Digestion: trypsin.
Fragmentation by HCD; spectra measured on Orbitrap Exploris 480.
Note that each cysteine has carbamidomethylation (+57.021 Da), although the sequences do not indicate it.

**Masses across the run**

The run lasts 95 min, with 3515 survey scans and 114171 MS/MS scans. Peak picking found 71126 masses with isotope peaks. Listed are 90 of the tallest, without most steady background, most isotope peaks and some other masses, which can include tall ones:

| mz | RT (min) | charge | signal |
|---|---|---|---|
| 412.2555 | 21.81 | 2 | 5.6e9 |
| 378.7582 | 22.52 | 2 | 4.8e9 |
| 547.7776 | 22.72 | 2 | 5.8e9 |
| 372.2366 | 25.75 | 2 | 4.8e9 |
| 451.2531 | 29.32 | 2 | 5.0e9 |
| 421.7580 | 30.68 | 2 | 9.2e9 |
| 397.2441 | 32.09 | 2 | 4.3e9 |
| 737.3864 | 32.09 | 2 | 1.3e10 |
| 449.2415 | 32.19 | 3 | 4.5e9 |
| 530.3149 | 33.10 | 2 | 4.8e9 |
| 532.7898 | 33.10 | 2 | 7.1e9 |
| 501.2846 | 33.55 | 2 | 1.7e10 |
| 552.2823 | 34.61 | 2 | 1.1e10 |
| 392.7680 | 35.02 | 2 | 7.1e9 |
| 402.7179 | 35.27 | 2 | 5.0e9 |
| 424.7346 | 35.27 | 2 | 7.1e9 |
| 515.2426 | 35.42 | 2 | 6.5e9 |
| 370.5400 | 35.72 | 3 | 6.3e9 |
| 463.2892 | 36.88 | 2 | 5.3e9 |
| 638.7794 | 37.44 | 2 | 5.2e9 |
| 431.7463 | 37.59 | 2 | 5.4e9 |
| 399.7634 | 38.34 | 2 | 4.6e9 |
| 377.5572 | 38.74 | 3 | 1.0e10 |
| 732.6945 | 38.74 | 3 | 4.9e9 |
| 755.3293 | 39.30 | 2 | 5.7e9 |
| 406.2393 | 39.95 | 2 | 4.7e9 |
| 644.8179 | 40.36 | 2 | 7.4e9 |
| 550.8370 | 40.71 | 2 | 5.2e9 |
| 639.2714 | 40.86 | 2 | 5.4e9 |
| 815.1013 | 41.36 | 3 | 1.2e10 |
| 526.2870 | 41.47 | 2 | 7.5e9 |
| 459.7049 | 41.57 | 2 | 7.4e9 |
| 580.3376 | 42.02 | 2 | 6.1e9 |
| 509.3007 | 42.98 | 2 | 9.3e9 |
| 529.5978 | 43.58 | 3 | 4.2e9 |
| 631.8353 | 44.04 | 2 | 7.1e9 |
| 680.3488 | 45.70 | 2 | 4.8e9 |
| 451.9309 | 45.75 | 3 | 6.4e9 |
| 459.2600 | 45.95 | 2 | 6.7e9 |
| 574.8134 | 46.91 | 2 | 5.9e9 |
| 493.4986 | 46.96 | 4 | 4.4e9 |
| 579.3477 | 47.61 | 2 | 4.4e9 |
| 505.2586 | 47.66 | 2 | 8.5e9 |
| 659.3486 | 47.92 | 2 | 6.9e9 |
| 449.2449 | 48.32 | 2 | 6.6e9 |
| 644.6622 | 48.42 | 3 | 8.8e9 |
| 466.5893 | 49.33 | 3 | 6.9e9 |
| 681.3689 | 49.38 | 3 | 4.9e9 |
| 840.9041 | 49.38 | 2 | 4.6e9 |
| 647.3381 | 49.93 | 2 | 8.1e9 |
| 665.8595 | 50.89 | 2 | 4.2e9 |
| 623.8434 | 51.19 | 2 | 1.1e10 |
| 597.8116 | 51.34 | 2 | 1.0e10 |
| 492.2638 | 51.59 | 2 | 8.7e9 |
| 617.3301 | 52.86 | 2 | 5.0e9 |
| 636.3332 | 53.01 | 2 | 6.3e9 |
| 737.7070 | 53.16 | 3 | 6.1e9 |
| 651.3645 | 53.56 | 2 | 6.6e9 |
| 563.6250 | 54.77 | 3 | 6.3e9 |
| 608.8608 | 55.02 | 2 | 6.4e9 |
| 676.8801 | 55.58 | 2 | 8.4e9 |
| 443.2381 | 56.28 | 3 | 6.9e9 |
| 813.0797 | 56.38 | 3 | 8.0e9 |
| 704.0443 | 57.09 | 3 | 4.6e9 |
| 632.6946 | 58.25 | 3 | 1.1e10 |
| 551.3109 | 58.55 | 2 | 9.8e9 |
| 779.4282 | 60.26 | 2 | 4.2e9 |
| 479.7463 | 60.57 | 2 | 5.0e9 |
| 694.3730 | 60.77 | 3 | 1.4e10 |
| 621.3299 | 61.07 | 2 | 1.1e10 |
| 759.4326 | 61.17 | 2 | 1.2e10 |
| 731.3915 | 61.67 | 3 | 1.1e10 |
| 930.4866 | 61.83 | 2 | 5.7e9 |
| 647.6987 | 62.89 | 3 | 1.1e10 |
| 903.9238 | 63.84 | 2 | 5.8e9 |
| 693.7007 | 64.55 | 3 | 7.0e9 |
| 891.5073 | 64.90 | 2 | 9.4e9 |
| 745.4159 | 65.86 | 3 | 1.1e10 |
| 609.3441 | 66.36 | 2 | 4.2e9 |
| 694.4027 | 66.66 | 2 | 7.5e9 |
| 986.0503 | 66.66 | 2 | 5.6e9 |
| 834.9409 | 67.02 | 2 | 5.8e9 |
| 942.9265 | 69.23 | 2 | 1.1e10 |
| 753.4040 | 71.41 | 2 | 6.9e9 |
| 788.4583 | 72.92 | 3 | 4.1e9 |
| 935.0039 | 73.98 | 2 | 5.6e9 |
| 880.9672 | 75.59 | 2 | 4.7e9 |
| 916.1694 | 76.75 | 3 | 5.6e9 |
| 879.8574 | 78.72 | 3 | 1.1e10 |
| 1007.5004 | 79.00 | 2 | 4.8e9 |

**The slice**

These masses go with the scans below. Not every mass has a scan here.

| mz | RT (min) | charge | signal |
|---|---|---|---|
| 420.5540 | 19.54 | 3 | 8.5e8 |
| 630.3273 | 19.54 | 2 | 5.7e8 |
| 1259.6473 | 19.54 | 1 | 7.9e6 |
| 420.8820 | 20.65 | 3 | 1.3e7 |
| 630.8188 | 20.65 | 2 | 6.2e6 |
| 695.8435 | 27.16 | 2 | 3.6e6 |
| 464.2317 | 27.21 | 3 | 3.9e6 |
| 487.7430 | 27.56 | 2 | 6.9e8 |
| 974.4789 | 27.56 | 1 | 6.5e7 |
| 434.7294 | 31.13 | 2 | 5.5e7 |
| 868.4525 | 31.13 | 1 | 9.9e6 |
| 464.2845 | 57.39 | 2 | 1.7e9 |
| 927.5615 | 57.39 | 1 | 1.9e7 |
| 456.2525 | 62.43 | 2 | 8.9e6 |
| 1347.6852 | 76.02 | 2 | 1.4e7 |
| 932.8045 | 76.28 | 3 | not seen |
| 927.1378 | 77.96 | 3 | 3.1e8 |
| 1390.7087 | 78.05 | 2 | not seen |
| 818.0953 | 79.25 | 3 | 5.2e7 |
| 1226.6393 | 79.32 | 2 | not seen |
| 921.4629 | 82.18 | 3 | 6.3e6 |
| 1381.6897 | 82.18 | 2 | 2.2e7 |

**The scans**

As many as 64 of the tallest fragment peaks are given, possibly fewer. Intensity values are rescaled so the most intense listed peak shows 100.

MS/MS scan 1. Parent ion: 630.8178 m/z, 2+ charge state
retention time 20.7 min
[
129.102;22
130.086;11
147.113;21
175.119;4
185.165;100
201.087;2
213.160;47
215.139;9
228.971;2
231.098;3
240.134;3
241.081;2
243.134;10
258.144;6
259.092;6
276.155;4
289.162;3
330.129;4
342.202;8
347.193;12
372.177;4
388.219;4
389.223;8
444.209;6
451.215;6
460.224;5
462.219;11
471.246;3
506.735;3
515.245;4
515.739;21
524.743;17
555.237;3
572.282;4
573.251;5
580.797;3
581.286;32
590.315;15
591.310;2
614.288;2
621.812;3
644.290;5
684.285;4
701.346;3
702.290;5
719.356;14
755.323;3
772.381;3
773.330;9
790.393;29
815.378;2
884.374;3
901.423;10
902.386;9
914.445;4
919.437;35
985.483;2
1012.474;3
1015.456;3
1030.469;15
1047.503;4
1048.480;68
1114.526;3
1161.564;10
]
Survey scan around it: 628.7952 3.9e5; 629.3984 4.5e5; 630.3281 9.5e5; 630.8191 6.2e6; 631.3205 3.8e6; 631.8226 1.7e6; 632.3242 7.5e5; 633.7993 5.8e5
Best hit: VLEQ[Deamidated]AEKDAEK, 0.99
Annotated peaks: y1-H2O at 129.102, y1-NH3 at 130.086, y1 at 147.113, a2 at 185.165, internal-Q[Deamidated]A at 201.087, b2 at 213.160, internal-LE-CO at 215.139, internal-EQ[Deamidated]-CO at 231.098, internal-EQ[Deamidated]-H2O at 241.081, internal-LE at 243.134, y2-H2O at 258.144, internal-EQ[Deamidated] at 259.092, y2 at 276.155, internal-EQ[Deamidated]A at 330.129, b3 at 342.202, y3 at 347.193, internal-LEQ[Deamidated] at 372.177, y4-H2O at 444.209, y8-H2O^2 at 451.215, y8^2 at 460.224, y4 at 462.219, b4 at 471.246, y9-H2O^2 at 515.739, y9^2 at 524.743, y10-H2O^2 at 572.282, y10^2 at 581.286, y5 at 590.315, precursor-H2O^2 at 621.812, y6-H2O at 701.346, y6 at 719.356, y7-H2O at 772.381, y7 at 790.393, y8-H2O at 901.423, b8 at 914.445, y8 at 919.437, b9 at 985.483, y9-H2O at 1030.469, y9 at 1048.480, b10 at 1114.526, y10 at 1161.564

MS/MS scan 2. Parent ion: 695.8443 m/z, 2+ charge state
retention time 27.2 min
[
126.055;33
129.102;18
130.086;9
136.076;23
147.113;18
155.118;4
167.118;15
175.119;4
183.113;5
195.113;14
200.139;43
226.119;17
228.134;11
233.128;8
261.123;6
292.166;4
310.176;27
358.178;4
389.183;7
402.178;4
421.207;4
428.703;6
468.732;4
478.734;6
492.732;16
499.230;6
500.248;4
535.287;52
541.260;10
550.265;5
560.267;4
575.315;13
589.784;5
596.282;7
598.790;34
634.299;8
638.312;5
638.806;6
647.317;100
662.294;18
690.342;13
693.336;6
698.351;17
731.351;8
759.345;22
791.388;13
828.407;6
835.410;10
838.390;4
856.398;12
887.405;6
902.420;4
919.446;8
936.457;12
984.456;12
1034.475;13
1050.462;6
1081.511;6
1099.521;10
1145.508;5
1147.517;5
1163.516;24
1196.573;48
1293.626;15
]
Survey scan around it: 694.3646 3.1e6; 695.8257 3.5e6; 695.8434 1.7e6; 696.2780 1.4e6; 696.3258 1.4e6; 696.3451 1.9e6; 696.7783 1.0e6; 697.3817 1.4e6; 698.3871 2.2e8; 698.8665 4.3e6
Best hit: PPPYTHYPQYK, 0.99
Annotated peaks: y1-H2O at 129.102, y1-NH3 at 130.086, Imm-Y at 136.076, y1 at 147.113, a2 at 167.118, b2 at 195.113, internal-PQ at 226.119, internal-PY-CO at 233.128, internal-PY at 261.123, b3 at 292.166, y2 at 310.176, internal-PPY at 358.178, internal-YPQ at 389.183, internal-YTH at 402.178, y3-NH3 at 421.207, b7^2 at 428.703, y7^2 at 468.732, internal-PYTH at 499.230, y4 at 535.287, b9^2 at 541.260, y8^2 at 550.265, y9-H2O^2 at 589.784, internal-PPYTH at 596.282, y9^2 at 598.790, y10-H2O^2 at 638.312, y10-NH3^2 at 638.806, y10^2 at 647.317, internal-PYTHY at 662.294, b6 at 693.336, y5 at 698.351, internal-PPYTHY at 759.345, a7 at 828.407, y6 at 835.410, b7-H2O at 838.390, b7 at 856.398, y7 at 936.457, b9 at 1081.511, y8 at 1099.521, y9 at 1196.573, y10 at 1293.626

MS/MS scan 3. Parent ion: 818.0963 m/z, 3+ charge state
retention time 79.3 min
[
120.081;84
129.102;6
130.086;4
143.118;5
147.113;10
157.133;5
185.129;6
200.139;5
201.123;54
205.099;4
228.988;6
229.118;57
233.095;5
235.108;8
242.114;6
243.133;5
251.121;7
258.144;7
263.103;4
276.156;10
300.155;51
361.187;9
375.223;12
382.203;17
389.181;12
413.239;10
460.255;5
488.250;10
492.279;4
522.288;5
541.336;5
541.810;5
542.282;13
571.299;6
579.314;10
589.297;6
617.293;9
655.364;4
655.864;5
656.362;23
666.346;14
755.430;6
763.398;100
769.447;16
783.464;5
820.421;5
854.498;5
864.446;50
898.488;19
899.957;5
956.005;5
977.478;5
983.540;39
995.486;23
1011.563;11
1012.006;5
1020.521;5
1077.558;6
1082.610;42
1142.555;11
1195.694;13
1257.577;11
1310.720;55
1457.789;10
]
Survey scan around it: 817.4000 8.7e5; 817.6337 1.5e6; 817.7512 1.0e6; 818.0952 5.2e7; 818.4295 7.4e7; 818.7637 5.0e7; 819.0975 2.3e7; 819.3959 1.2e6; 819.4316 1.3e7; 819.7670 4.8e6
Best hit: DLSLE[Methyl]LGRE[Methyl]VLGFMTPSGFVEK, 0.35 / DLSLELGR[Methyl]E[Methyl]VLGFMTPSGFVEK, 0.25 / D[Methyl]LSLELGRE[Methyl]VLGFMTPSGFVEK, 0.10 / DLSLE[Methyl]LGR[Methyl]EVLGFMTPSGFVEK, 0.05
Annotated peaks (top candidate): Imm-F at 120.081, y1-H2O at 129.102, y1-NH3 at 130.086, y1 at 147.113, a2 at 201.123, internal-GF at 205.099, b2 at 229.118, internal-MT at 233.095, internal-PSG at 242.114, internal-E[Methyl]V at 243.133, y2-H2O at 258.144, y2 at 276.156, y3 at 375.223, y7^2 at 382.203, internal-PSGF at 389.181, internal-E[Methyl]VLG at 413.239, internal-PSGFV at 488.250, y4 at 522.288, y5 at 579.314, internal-PSGFVE at 617.293, b12^2 at 655.864, y6 at 666.346, y7 at 763.398, y8 at 864.446, y9-H2O at 977.478, y9 at 995.486, y10 at 1142.555, b12 at 1310.720, b13 at 1457.789

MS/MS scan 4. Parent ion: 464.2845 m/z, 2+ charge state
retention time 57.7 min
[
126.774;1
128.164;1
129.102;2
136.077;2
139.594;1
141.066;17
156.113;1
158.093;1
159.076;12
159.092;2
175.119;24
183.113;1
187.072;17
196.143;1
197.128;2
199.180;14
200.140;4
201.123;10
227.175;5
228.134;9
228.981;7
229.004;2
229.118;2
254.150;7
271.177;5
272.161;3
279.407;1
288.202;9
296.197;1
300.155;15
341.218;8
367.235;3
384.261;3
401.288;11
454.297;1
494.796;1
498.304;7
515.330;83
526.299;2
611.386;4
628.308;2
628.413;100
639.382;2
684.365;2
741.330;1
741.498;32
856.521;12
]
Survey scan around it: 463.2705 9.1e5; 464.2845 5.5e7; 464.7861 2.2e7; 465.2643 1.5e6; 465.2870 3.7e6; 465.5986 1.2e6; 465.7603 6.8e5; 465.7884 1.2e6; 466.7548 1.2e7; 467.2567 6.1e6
Best hit: ADIINLLR, 0.99
Annotated peaks: y1-NH3 at 158.093, a2 at 159.076, y1 at 175.119, b2 at 187.072, internal-II-CO at 199.180, internal-IN-CO at 200.140, internal-DI-CO at 201.123, internal-II at 227.175, internal-IN at 228.134, internal-DI at 229.118, y2-NH3 at 271.177, a3 at 272.161, y2 at 288.202, b3 at 300.155, internal-IIN at 341.218, y3-NH3 at 384.261, y3 at 401.288, y4-NH3 at 498.304, y4 at 515.330, y5-NH3 at 611.386, y5 at 628.413, y6 at 741.498, y7 at 856.521

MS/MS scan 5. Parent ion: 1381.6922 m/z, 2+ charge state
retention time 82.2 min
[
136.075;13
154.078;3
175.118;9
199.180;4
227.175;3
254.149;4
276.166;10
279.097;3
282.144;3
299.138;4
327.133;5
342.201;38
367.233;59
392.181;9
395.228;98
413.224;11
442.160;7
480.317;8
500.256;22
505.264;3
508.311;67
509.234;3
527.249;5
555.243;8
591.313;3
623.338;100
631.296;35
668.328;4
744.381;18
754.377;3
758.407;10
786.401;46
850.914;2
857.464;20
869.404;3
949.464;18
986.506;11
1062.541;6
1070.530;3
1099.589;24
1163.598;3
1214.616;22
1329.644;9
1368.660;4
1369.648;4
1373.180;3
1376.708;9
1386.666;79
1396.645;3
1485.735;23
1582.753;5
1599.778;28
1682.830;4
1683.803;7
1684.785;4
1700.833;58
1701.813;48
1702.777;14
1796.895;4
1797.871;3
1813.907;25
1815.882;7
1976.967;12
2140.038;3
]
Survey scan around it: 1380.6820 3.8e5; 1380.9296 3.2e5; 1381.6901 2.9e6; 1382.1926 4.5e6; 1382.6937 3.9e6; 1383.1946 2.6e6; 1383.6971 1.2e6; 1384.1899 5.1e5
Best hit: [Gln->pyro-Glu]-QGIILDYYITNVGDDLELIMSHTR, 0.99
Annotated peaks: Imm-Y at 136.075, y1 at 175.118, internal-II-CO at 199.180, internal-II at 227.175, a3 at 254.149, y2 at 276.166, internal-DY at 279.097, b3 at 282.144, internal-YY-CO at 299.138, internal-YY at 327.133, internal-ILD at 342.201, a4 at 367.233, internal-LDY at 392.181, b4 at 395.228, y3 at 413.224, internal-DYY at 442.160, a5 at 480.317, y4 at 500.256, internal-ILDY at 505.264, b5 at 508.311, internal-LDYY at 555.243, b6 at 623.338, y5 at 631.296, y6 at 744.381, a7 at 758.407, b7 at 786.401, y15^2 at 850.914, y7 at 857.464, b8 at 949.464, y8 at 986.506, b9 at 1062.541, y18^2 at 1070.530, y9 at 1099.589, b10 at 1163.598, y10 at 1214.616, y11 at 1329.644, y12-H2O at 1368.660, y12-NH3 at 1369.648, precursor-NH3^2 at 1373.180, b12 at 1376.708, y12 at 1386.666, y13 at 1485.735, y14-NH3 at 1582.753, y14 at 1599.778, y15-NH3 at 1683.803, y15 at 1700.833, y16-NH3 at 1796.895, y16 at 1813.907, y17 at 1976.967, y18 at 2140.038

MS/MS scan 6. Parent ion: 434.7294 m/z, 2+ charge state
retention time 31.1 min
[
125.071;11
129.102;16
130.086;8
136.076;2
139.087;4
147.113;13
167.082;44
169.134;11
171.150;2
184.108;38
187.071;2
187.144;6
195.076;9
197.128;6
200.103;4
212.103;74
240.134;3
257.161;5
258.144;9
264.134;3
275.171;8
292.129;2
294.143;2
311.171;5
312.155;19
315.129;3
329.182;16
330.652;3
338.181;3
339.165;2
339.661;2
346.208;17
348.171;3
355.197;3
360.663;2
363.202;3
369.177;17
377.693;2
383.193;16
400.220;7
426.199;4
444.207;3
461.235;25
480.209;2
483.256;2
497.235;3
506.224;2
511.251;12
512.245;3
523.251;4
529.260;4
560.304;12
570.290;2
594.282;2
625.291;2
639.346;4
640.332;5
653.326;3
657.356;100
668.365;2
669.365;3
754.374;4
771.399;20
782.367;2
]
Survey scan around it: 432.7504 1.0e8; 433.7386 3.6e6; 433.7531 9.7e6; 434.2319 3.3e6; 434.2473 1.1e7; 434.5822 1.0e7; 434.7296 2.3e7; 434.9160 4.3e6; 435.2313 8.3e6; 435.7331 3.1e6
Best hit: PNPVDAQK, 0.99
Annotated peaks: y1-H2O at 129.102, y1-NH3 at 130.086, y1 at 147.113, internal-PV-CO at 169.134, a2 at 184.108, internal-DA at 187.071, b2-NH3 at 195.076, internal-PV at 197.128, internal-AQ at 200.103, b2 at 212.103, y2-H2O at 257.161, y2-NH3 at 258.144, y2 at 275.171, b3-NH3 at 292.129, internal-NPV at 311.171, internal-PVD at 312.155, internal-DAQ at 315.129, y6^2 at 329.182, y3 at 346.208, y7-NH3^2 at 377.693, internal-PVDA at 383.193, internal-NPVD at 426.199, y4-NH3 at 444.207, y4 at 461.235, b5-NH3 at 506.224, internal-PVDAQ at 511.251, b5 at 523.251, y5 at 560.304, b6 at 594.282, y6-H2O at 639.346, y6-NH3 at 640.332, y6 at 657.356, y7-NH3 at 754.374, y7 at 771.399

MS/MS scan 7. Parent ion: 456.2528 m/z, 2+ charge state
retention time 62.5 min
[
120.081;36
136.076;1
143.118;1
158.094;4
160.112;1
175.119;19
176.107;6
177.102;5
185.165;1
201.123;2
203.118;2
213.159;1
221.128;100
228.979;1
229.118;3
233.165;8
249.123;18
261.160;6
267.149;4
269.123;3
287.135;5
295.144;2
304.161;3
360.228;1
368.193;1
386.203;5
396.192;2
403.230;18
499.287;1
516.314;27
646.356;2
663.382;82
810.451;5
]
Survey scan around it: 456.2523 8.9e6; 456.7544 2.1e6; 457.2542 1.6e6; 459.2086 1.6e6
Best hit: TFFIVER, 0.99
Annotated peaks: Imm-F at 120.081, y1-NH3 at 158.094, y1 at 175.119, internal-IV-CO at 185.165, internal-VE-CO at 201.123, internal-IV at 213.159, a2 at 221.128, internal-VE at 229.118, internal-FI-CO at 233.165, b2 at 249.123, internal-FI at 261.160, internal-FF-CO at 267.149, y2-NH3 at 287.135, internal-FF at 295.144, y2 at 304.161, internal-FIV at 360.228, a3 at 368.193, y3-NH3 at 386.203, b3 at 396.192, y3 at 403.230, y4-NH3 at 499.287, y4 at 516.314, y5-NH3 at 646.356, y5 at 663.382, y6 at 810.451

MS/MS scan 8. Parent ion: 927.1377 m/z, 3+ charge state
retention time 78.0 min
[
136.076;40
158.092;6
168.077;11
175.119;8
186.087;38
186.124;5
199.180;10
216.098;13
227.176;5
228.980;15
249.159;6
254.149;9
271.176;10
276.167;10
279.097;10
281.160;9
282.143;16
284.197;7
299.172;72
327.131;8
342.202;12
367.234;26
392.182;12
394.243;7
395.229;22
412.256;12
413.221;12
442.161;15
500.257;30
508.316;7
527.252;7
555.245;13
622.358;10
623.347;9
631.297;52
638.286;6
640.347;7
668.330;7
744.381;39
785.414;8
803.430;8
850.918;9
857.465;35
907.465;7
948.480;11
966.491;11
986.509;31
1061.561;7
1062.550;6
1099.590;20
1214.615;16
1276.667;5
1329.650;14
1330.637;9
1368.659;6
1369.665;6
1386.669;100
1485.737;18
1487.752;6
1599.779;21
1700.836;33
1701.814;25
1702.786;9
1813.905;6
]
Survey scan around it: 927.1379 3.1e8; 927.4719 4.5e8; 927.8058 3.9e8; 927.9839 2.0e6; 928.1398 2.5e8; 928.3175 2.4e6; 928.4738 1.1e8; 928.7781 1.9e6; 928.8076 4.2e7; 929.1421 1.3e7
Against scan 5, this peptide measures about 17.02 Da heavier. The peaks in common include that scan's y10, y11, y12, y13, y14, y15, y15^2 and y16. Moved by the same mass: that scan's b3 to 299.172, b4 to 412.256, b7 to 803.430, b8 to 966.491.
Best hit: QGIILDYYITNVGDDLELIMSHTR, 0.99
Annotated peaks: Imm-Y at 136.076, a2 at 158.092, b2-H2O at 168.077, y1 at 175.119, b2 at 186.087, internal-II-CO at 199.180, internal-TN at 216.098, internal-II at 227.176, a3 at 271.176, y2 at 276.167, internal-DY at 279.097, b3-H2O at 281.160, b3-NH3 at 282.143, internal-GII at 284.197, b3 at 299.172, internal-YY at 327.131, internal-ILD at 342.202, internal-LDY at 392.182, b4-H2O at 394.243, b4-NH3 at 395.229, b4 at 412.256, y3 at 413.221, internal-DYY at 442.161, y4 at 500.257, b5-NH3 at 508.316, internal-LDYY at 555.245, b6-H2O at 622.358, y5 at 631.297, y6 at 744.381, b7-H2O at 785.414, b7 at 803.430, y15^2 at 850.918, y7 at 857.465, y16^2 at 907.465, b8-H2O at 948.480, b8 at 966.491, y8 at 986.509, b9-H2O at 1061.561, b9-NH3 at 1062.550, y9 at 1099.590, y10 at 1214.615, b11-H2O at 1276.667, y11 at 1329.650, y12-H2O at 1368.659, y12-H2O+i at 1369.665, y12 at 1386.669, y13 at 1485.737, y14 at 1599.779, y15 at 1700.836, y16 at 1813.905

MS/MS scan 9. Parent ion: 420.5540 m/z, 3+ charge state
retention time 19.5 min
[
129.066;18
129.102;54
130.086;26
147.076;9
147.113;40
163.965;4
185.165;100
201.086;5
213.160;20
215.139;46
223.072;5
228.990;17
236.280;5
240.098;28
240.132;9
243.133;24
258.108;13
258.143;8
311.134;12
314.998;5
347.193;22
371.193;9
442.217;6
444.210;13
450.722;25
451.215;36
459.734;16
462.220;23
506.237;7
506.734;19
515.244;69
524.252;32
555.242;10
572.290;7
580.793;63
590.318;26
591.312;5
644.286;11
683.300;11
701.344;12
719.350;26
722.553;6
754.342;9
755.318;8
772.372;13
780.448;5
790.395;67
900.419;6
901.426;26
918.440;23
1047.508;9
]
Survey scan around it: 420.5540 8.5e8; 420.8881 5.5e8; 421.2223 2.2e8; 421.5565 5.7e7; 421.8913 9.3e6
Relative to scan 1, the neutral mass is about 0.98 Da lighter. The peaks in common include scan 1's b2, y1, y3, y4, y5, y6 and y7. Moved by the same mass, divided by the ion's charge: scan 1's y8^2 to 459.734, y9 to 1047.508, y9^2 to 524.252, y10^2 to 580.793.
Best hit: VLEQAEKDAEK, 0.99
Annotated peaks: y1-H2O at 129.102, y1-NH3 at 130.086, y1 at 147.113, a2 at 185.165, internal-AE at 201.086, b2 at 213.160, internal-LE-CO at 215.139, internal-EQ-H2O at 240.098, internal-LE at 243.133, internal-EQ at 258.108, y2-H2O at 258.143, y3 at 347.193, internal-LEQ at 371.193, y4-H2O at 444.210, y8-H2O^2 at 450.722, y8-NH3^2 at 451.215, y8^2 at 459.734, y4 at 462.220, y9-H2O^2 at 515.244, y9^2 at 524.252, y10^2 at 580.793, y5 at 590.318, y6-H2O at 701.344, y6 at 719.350, y7 at 790.395, y8-NH3 at 901.426, y9 at 1047.508

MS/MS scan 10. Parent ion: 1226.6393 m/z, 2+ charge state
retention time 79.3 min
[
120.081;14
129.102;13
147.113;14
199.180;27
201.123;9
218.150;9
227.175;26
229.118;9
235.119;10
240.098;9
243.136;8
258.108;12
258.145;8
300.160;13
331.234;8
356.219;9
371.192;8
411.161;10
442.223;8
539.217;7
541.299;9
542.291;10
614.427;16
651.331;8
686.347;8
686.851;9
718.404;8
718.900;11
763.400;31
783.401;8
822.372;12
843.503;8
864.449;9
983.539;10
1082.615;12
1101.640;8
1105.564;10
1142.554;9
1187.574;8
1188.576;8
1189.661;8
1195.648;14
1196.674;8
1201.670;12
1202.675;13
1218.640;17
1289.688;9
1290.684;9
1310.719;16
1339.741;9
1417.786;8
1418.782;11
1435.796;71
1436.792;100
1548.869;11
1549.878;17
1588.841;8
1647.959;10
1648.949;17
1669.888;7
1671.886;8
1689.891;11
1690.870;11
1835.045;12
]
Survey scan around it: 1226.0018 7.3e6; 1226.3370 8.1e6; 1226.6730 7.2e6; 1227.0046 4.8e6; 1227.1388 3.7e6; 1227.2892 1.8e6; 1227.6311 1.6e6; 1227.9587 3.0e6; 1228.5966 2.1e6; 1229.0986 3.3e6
Best hit: D[Methyl]LSLE[Methyl]LGREVLGFMTPSGFVEK, 0.10 / D[Methyl]LSLELGRE[Methyl]VLGFMTPSGFVEK, 0.10 / D[Methyl]LSLELGR[Methyl]EVLGFMTPSGFVEK, 0.10
Annotated peaks (top candidate): Imm-F at 120.081, y1-H2O at 129.102, y1 at 147.113, b2 at 243.136, y2-H2O at 258.145, y7 at 763.400, y8 at 864.449, y10 at 1142.554, b14 at 1588.841, b15-H2O at 1671.886, b15 at 1689.891

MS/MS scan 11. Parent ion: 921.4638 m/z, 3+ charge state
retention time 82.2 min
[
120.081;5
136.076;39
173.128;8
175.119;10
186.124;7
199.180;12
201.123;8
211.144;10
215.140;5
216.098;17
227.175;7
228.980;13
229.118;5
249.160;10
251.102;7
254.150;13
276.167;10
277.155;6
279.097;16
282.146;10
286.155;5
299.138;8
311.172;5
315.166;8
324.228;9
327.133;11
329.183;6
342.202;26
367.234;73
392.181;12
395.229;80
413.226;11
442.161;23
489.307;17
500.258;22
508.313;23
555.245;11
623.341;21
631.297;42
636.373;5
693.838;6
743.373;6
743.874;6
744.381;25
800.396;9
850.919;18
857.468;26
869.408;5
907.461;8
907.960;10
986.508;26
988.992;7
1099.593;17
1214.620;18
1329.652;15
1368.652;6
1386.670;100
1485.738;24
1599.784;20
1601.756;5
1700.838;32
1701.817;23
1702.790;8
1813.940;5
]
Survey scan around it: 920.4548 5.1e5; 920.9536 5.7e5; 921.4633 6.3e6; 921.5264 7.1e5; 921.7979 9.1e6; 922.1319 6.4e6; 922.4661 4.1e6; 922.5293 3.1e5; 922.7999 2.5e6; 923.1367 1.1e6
Same neutral mass as scan 5, in a different charge state and at about the same time. Recurring here: that scan's y9, y10, y11, y12, y13, y14, y15 and y15^2.
Best hit: [Gln->pyro-Glu]-QGIILDYYITNVGDDLELIMSHTR, 0.99
Annotated peaks: Imm-Y at 136.076, y1 at 175.119, internal-II-CO at 199.180, internal-LD-CO at 201.123, internal-IT at 215.140, internal-TN at 216.098, internal-II at 227.175, internal-LD at 229.118, internal-YI-CO at 249.160, internal-DY-CO at 251.102, a3 at 254.150, y2 at 276.167, internal-YI at 277.155, internal-DY at 279.097, b3 at 282.146, internal-YY-CO at 299.138, internal-ITN-H2O at 311.172, internal-TNV at 315.166, internal-YY at 327.133, internal-ITN at 329.183, internal-ILD at 342.202, a4 at 367.234, internal-LDY at 392.181, b4 at 395.229, y3 at 413.226, internal-DYY at 442.161, y4 at 500.258, b5 at 508.313, internal-LDYY at 555.245, b6 at 623.341, y5 at 631.297, y12^2 at 693.838, y13^2 at 743.373, y13^2+i at 743.874, y6 at 744.381, y14^2 at 800.396, y15^2 at 850.919, y7 at 857.468, y16^2 at 907.461, y16^2+i at 907.960, y8 at 986.508, y17^2 at 988.992, y9 at 1099.593, y10 at 1214.620, y11 at 1329.652, y12-H2O at 1368.652, y12 at 1386.670, y13 at 1485.738, y14 at 1599.784, y15 at 1700.838

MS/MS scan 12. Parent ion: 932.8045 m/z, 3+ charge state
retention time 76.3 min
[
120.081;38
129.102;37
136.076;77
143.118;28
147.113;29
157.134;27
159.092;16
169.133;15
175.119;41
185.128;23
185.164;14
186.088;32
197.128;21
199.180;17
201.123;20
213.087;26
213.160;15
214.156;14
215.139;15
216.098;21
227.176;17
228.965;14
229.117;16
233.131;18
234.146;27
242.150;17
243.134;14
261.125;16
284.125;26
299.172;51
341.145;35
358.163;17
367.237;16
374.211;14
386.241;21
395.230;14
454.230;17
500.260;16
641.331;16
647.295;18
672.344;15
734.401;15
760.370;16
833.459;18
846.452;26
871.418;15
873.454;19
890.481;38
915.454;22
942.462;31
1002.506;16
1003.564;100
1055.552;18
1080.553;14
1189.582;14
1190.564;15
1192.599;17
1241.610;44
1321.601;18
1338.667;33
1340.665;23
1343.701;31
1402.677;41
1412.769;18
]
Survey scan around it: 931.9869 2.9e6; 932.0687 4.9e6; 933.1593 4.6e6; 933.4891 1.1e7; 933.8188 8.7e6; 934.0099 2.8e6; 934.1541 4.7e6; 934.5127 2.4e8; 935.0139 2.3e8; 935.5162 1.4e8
Best hit: QGIILDYYITNVGDDLELIM[Oxidation]SHTR selected as M+1, 0.90
Annotated peaks: Imm-Y at 136.076, y1 at 175.119, b2 at 186.088, b3 at 299.172, internal-DLE at 358.163, internal-LIM[Oxidation] at 374.211, b4-NH3 at 395.230, y4 at 500.260, y5 at 647.295, y6 at 760.370, y7 at 873.454, y16^2 at 915.454, y8 at 1002.506, y20^2 at 1192.599, y12-CH4SO at 1338.667, y12 at 1402.677

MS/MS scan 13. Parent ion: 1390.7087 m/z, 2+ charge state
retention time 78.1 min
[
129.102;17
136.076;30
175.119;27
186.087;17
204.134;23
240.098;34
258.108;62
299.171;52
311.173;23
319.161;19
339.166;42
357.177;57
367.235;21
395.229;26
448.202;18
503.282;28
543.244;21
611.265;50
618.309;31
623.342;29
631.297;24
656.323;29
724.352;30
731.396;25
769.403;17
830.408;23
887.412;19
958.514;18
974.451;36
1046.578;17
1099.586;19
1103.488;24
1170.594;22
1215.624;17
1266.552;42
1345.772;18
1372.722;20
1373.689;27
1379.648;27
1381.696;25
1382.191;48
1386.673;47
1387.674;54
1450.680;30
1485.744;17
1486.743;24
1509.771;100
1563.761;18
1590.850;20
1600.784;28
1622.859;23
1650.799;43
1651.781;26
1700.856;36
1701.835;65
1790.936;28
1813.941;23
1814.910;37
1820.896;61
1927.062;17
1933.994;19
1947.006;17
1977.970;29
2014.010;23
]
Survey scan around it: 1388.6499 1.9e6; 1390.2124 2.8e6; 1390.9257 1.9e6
Relative to scan 8, the neutral mass is about 1.01 Da heavier. The peaks in common include that scan's b2, b3, y1, y5, y9, y12 and y13. Shifted by that mass: scan 8's y14 to 1600.784, y15 to 1701.835, y16 to 1814.910.
Best hit: QGIILDYYITN[Deamidated]VGDDLELIMSHTR, 0.75 / QGIILDYYITNVGDDLELIMSHTR selected as M+1, 0.10
Annotated peaks (top candidate): Imm-Y at 136.076, y1 at 175.119, b2 at 186.087, b3 at 299.171, b4-NH3 at 395.229, b6-NH3 at 623.342, y5 at 631.297, y9 at 1099.586, precursor-H2O^2 at 1381.696, precursor-NH3^2 at 1382.191, y12 at 1386.673, y12+i at 1387.674, y13 at 1485.744, y13+i at 1486.743, y14 at 1600.784, y15 at 1701.835, y16 at 1814.910, y17 at 1977.970

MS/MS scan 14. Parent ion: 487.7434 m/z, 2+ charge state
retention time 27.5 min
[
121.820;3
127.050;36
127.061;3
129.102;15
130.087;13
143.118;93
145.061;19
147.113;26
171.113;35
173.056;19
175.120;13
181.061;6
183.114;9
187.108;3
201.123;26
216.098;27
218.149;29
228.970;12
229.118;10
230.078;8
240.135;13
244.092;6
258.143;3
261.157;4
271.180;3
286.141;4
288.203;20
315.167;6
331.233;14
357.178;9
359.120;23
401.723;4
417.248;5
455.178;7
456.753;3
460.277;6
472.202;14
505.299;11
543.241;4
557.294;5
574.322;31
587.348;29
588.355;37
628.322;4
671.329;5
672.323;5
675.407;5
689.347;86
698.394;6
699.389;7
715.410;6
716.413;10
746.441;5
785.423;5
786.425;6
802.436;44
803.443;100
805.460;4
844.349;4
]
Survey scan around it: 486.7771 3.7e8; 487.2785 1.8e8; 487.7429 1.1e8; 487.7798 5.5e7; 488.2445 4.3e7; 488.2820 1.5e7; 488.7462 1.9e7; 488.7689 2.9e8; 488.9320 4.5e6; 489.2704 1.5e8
Best hit: GDLDNELAK, 0.99
Annotated peaks: y1-H2O at 129.102, y1-NH3 at 130.087, a2 at 145.061, y1 at 147.113, b2 at 173.056, y2-NH3 at 201.123, y2 at 218.149, a3 at 258.143, b3 at 286.141, y3 at 331.233, internal-NEL at 357.178, internal-DNE at 359.120, y7^2 at 401.723, y4 at 460.277, internal-LDNE at 472.202, y5-NH3 at 557.294, y5 at 574.322, y6-H2O at 671.329, y6-NH3 at 672.323, y6 at 689.347, y7 at 802.436

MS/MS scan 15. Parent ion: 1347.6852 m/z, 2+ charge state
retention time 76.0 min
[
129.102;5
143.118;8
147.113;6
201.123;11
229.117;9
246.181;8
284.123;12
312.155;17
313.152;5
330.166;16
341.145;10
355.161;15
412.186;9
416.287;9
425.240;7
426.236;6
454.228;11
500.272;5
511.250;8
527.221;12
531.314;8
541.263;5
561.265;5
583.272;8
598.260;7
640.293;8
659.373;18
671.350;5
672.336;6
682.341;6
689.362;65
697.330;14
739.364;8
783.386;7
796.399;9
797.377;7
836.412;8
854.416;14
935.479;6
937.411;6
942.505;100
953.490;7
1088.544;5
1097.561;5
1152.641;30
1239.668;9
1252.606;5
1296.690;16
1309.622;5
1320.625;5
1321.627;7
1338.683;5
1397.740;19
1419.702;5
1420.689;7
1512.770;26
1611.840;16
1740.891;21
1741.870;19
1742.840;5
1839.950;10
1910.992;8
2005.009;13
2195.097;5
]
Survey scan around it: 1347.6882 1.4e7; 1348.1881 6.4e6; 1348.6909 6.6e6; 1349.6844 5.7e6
Best hit: DITIGPGEAVEVDTGSPLPWGADAVVK selected as M+1, 0.99
Annotated peaks: y1-H2O at 129.102, y1 at 147.113, a2 at 201.123, b2 at 229.117, y2 at 246.181, internal-PGE at 284.123, b3-H2O at 312.155, b3 at 330.166, internal-GPGE at 341.145, internal-PGEA at 355.161, y4 at 416.287, b4-H2O at 425.240, internal-PGEAV at 454.228, b5 at 500.272, internal-PWGAD at 527.221, y5 at 531.314, internal-PGEAVE at 583.272, internal-PWGADA at 598.260, y7 at 659.373, b8 at 783.386, b9-H2O at 836.412, b9 at 854.416, b10-H2O at 935.479, y9 at 942.505, b10 at 953.490, y22-H2O^2 at 1088.544, y22^2 at 1097.561, y11 at 1152.641, y12 at 1239.668, y13 at 1296.690, precursor-NH3^2 at 1338.683, y14 at 1397.740, y15 at 1512.770, y16 at 1611.840, y17 at 1740.891, y18 at 1839.950, y19 at 1910.992

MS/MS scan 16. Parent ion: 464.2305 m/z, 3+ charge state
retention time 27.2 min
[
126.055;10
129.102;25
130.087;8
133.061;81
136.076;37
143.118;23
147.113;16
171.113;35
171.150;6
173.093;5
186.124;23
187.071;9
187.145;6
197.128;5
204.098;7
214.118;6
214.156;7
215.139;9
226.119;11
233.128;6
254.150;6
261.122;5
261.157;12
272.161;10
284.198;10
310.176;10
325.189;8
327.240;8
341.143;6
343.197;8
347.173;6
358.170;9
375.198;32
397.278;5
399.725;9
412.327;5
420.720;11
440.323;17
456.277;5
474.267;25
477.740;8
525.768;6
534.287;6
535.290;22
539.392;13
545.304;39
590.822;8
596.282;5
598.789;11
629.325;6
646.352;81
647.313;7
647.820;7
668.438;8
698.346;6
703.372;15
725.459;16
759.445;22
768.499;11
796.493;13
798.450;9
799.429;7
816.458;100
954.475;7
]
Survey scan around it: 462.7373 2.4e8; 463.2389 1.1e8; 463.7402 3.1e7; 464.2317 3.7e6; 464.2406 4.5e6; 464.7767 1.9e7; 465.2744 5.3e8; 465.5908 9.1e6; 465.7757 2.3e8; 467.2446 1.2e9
The same neutral mass as scan 2, in a different charge state and at about the same time. Recurring here: scan 2's y1, y2, y4, y5, y9^2 and y10^2.
Best hit: PPPYTHYPQYK, 0.85
Annotated peaks: y1-H2O at 129.102, y1-NH3 at 130.087, Imm-Y at 136.076, y1 at 147.113, y2 at 310.176, b6^2 at 347.173, y4 at 535.290, y9^2 at 598.789, y10^2 at 647.313, y10^2+i at 647.820, y5 at 698.346

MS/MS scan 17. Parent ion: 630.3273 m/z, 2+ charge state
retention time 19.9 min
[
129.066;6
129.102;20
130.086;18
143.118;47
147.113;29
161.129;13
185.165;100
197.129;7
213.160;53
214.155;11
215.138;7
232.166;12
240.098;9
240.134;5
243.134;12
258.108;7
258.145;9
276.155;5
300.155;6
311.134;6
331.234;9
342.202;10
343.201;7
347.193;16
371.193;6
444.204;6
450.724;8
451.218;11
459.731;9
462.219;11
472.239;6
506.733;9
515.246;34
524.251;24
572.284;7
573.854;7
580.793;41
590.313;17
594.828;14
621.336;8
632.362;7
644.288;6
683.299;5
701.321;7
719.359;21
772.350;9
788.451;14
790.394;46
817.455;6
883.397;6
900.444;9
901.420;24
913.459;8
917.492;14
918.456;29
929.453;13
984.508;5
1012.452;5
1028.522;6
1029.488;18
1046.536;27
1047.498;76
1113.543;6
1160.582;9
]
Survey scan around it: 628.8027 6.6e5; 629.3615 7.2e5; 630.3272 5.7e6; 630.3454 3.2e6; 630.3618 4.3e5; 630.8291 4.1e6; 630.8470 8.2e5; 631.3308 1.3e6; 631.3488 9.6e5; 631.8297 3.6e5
The same neutral mass as scan 9, in a different charge state and at about the same time. Recurring here: scan 9's y4, y5, y6, y7, y8^2, y9, y9^2 and y10^2.
Best hit: VLEQAEKDAEK, 0.99
Annotated peaks: y1-H2O at 129.102, y1-NH3 at 130.086, y1 at 147.113, a2 at 185.165, b2 at 213.160, internal-LE-CO at 215.138, internal-EQ-H2O at 240.098, internal-LE at 243.134, internal-EQ at 258.108, y2-H2O at 258.145, y2 at 276.155, b3 at 342.202, y3 at 347.193, internal-LEQ at 371.193, y4-H2O at 444.204, y8-H2O^2 at 450.724, y8-NH3^2 at 451.218, y8^2 at 459.731, y4 at 462.219, y9-H2O^2 at 515.246, y9^2 at 524.251, y10-NH3^2 at 572.284, y10^2 at 580.793, y5 at 590.313, y6 at 719.359, y7 at 790.394, y8-H2O at 900.444, y8-NH3 at 901.420, b8 at 913.459, y8 at 918.456, b9 at 984.508, y9-H2O at 1029.488, y9 at 1047.498, b10 at 1113.543, y10 at 1160.582

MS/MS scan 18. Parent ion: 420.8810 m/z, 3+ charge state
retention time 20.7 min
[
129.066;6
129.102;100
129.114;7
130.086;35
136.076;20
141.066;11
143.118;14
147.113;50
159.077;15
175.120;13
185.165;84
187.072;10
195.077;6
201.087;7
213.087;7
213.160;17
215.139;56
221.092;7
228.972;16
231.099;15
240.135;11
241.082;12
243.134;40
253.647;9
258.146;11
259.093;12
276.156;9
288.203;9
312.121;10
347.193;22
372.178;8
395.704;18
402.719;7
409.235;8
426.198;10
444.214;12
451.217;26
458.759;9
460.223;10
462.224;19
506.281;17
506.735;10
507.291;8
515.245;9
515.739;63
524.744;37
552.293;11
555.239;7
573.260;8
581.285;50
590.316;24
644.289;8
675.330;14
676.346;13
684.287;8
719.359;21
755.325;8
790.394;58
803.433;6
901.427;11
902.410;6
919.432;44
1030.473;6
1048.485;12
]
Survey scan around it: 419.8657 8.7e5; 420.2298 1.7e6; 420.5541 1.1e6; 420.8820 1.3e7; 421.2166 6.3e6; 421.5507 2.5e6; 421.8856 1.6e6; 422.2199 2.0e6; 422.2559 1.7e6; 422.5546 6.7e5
Same neutral mass as scan 1, at another charge and at about the same time. Shared peaks include scan 1's y5, y6, y7, y8, y8^2, y9, y9^2 and y10^2.
Best hit: VLEQ[Deamidated]AEKDAEK, 0.99
Annotated peaks: y1-H2O at 129.102, y1-NH3 at 130.086, y1 at 147.113, internal-DA-CO at 159.077, a2 at 185.165, internal-DA at 187.072, internal-Q[Deamidated]A at 201.087, b2 at 213.160, internal-LE-CO at 215.139, internal-EQ[Deamidated]-CO at 231.099, internal-EQ[Deamidated]-H2O at 241.082, internal-LE at 243.134, y2-H2O at 258.146, internal-EQ[Deamidated] at 259.093, y2 at 276.156, y3 at 347.193, internal-LEQ[Deamidated] at 372.178, y7^2 at 395.704, y4-H2O at 444.214, y8-H2O^2 at 451.217, y8^2 at 460.223, y4 at 462.224, y9-H2O^2 at 515.739, y9^2 at 524.744, y10^2 at 581.285, y5 at 590.316, y6 at 719.359, y7 at 790.394, y8-H2O at 901.427, y8-NH3 at 902.410, y8 at 919.432, y9-H2O at 1030.473, y9 at 1048.485

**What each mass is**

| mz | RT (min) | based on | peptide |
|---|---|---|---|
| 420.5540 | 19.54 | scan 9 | VLEQAEKDAEK |
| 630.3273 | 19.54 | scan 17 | VLEQAEKDAEK |
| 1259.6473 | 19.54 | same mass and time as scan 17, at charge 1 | VLEQAEKDAEK |
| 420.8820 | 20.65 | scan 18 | VLEQ[Deamidated]AEKDAEK |
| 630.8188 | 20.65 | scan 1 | VLEQ[Deamidated]AEKDAEK |
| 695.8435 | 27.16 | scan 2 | PPPYTHYPQYK |
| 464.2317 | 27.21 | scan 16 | PPPYTHYPQYK |
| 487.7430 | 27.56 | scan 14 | GDLDNELAK |
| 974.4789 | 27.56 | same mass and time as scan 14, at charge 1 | GDLDNELAK |
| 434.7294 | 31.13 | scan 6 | PNPVDAQK |
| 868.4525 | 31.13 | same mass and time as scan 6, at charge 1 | PNPVDAQK |
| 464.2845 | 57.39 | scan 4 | ADIINLLR |
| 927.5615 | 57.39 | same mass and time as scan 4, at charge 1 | ADIINLLR |
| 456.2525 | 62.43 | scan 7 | TFFIVER |
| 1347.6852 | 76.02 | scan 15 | DITIGPGEAVEVDTGSPLPWGADAVVK selected as M+1 |
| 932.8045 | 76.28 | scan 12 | QGIILDYYITNVGDDLELIM[Oxidation]SHTR selected as M+1 |
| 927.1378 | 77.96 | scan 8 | QGIILDYYITNVGDDLELIMSHTR |
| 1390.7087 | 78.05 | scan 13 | QGIILDYYITN[Deamidated]VGDDLELIMSHTR (uncertain) |
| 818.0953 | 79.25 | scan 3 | DLSLE[Methyl]LGRE[Methyl]VLGFMTPSGFVEK (only a guess) |
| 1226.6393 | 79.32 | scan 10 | D[Methyl]LSLE[Methyl]LGREVLGFMTPSGFVEK (only a guess) |
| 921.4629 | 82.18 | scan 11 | [Gln->pyro-Glu]-QGIILDYYITNVGDDLELIMSHTR |
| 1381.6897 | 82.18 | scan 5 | [Gln->pyro-Glu]-QGIILDYYITNVGDDLELIMSHTR |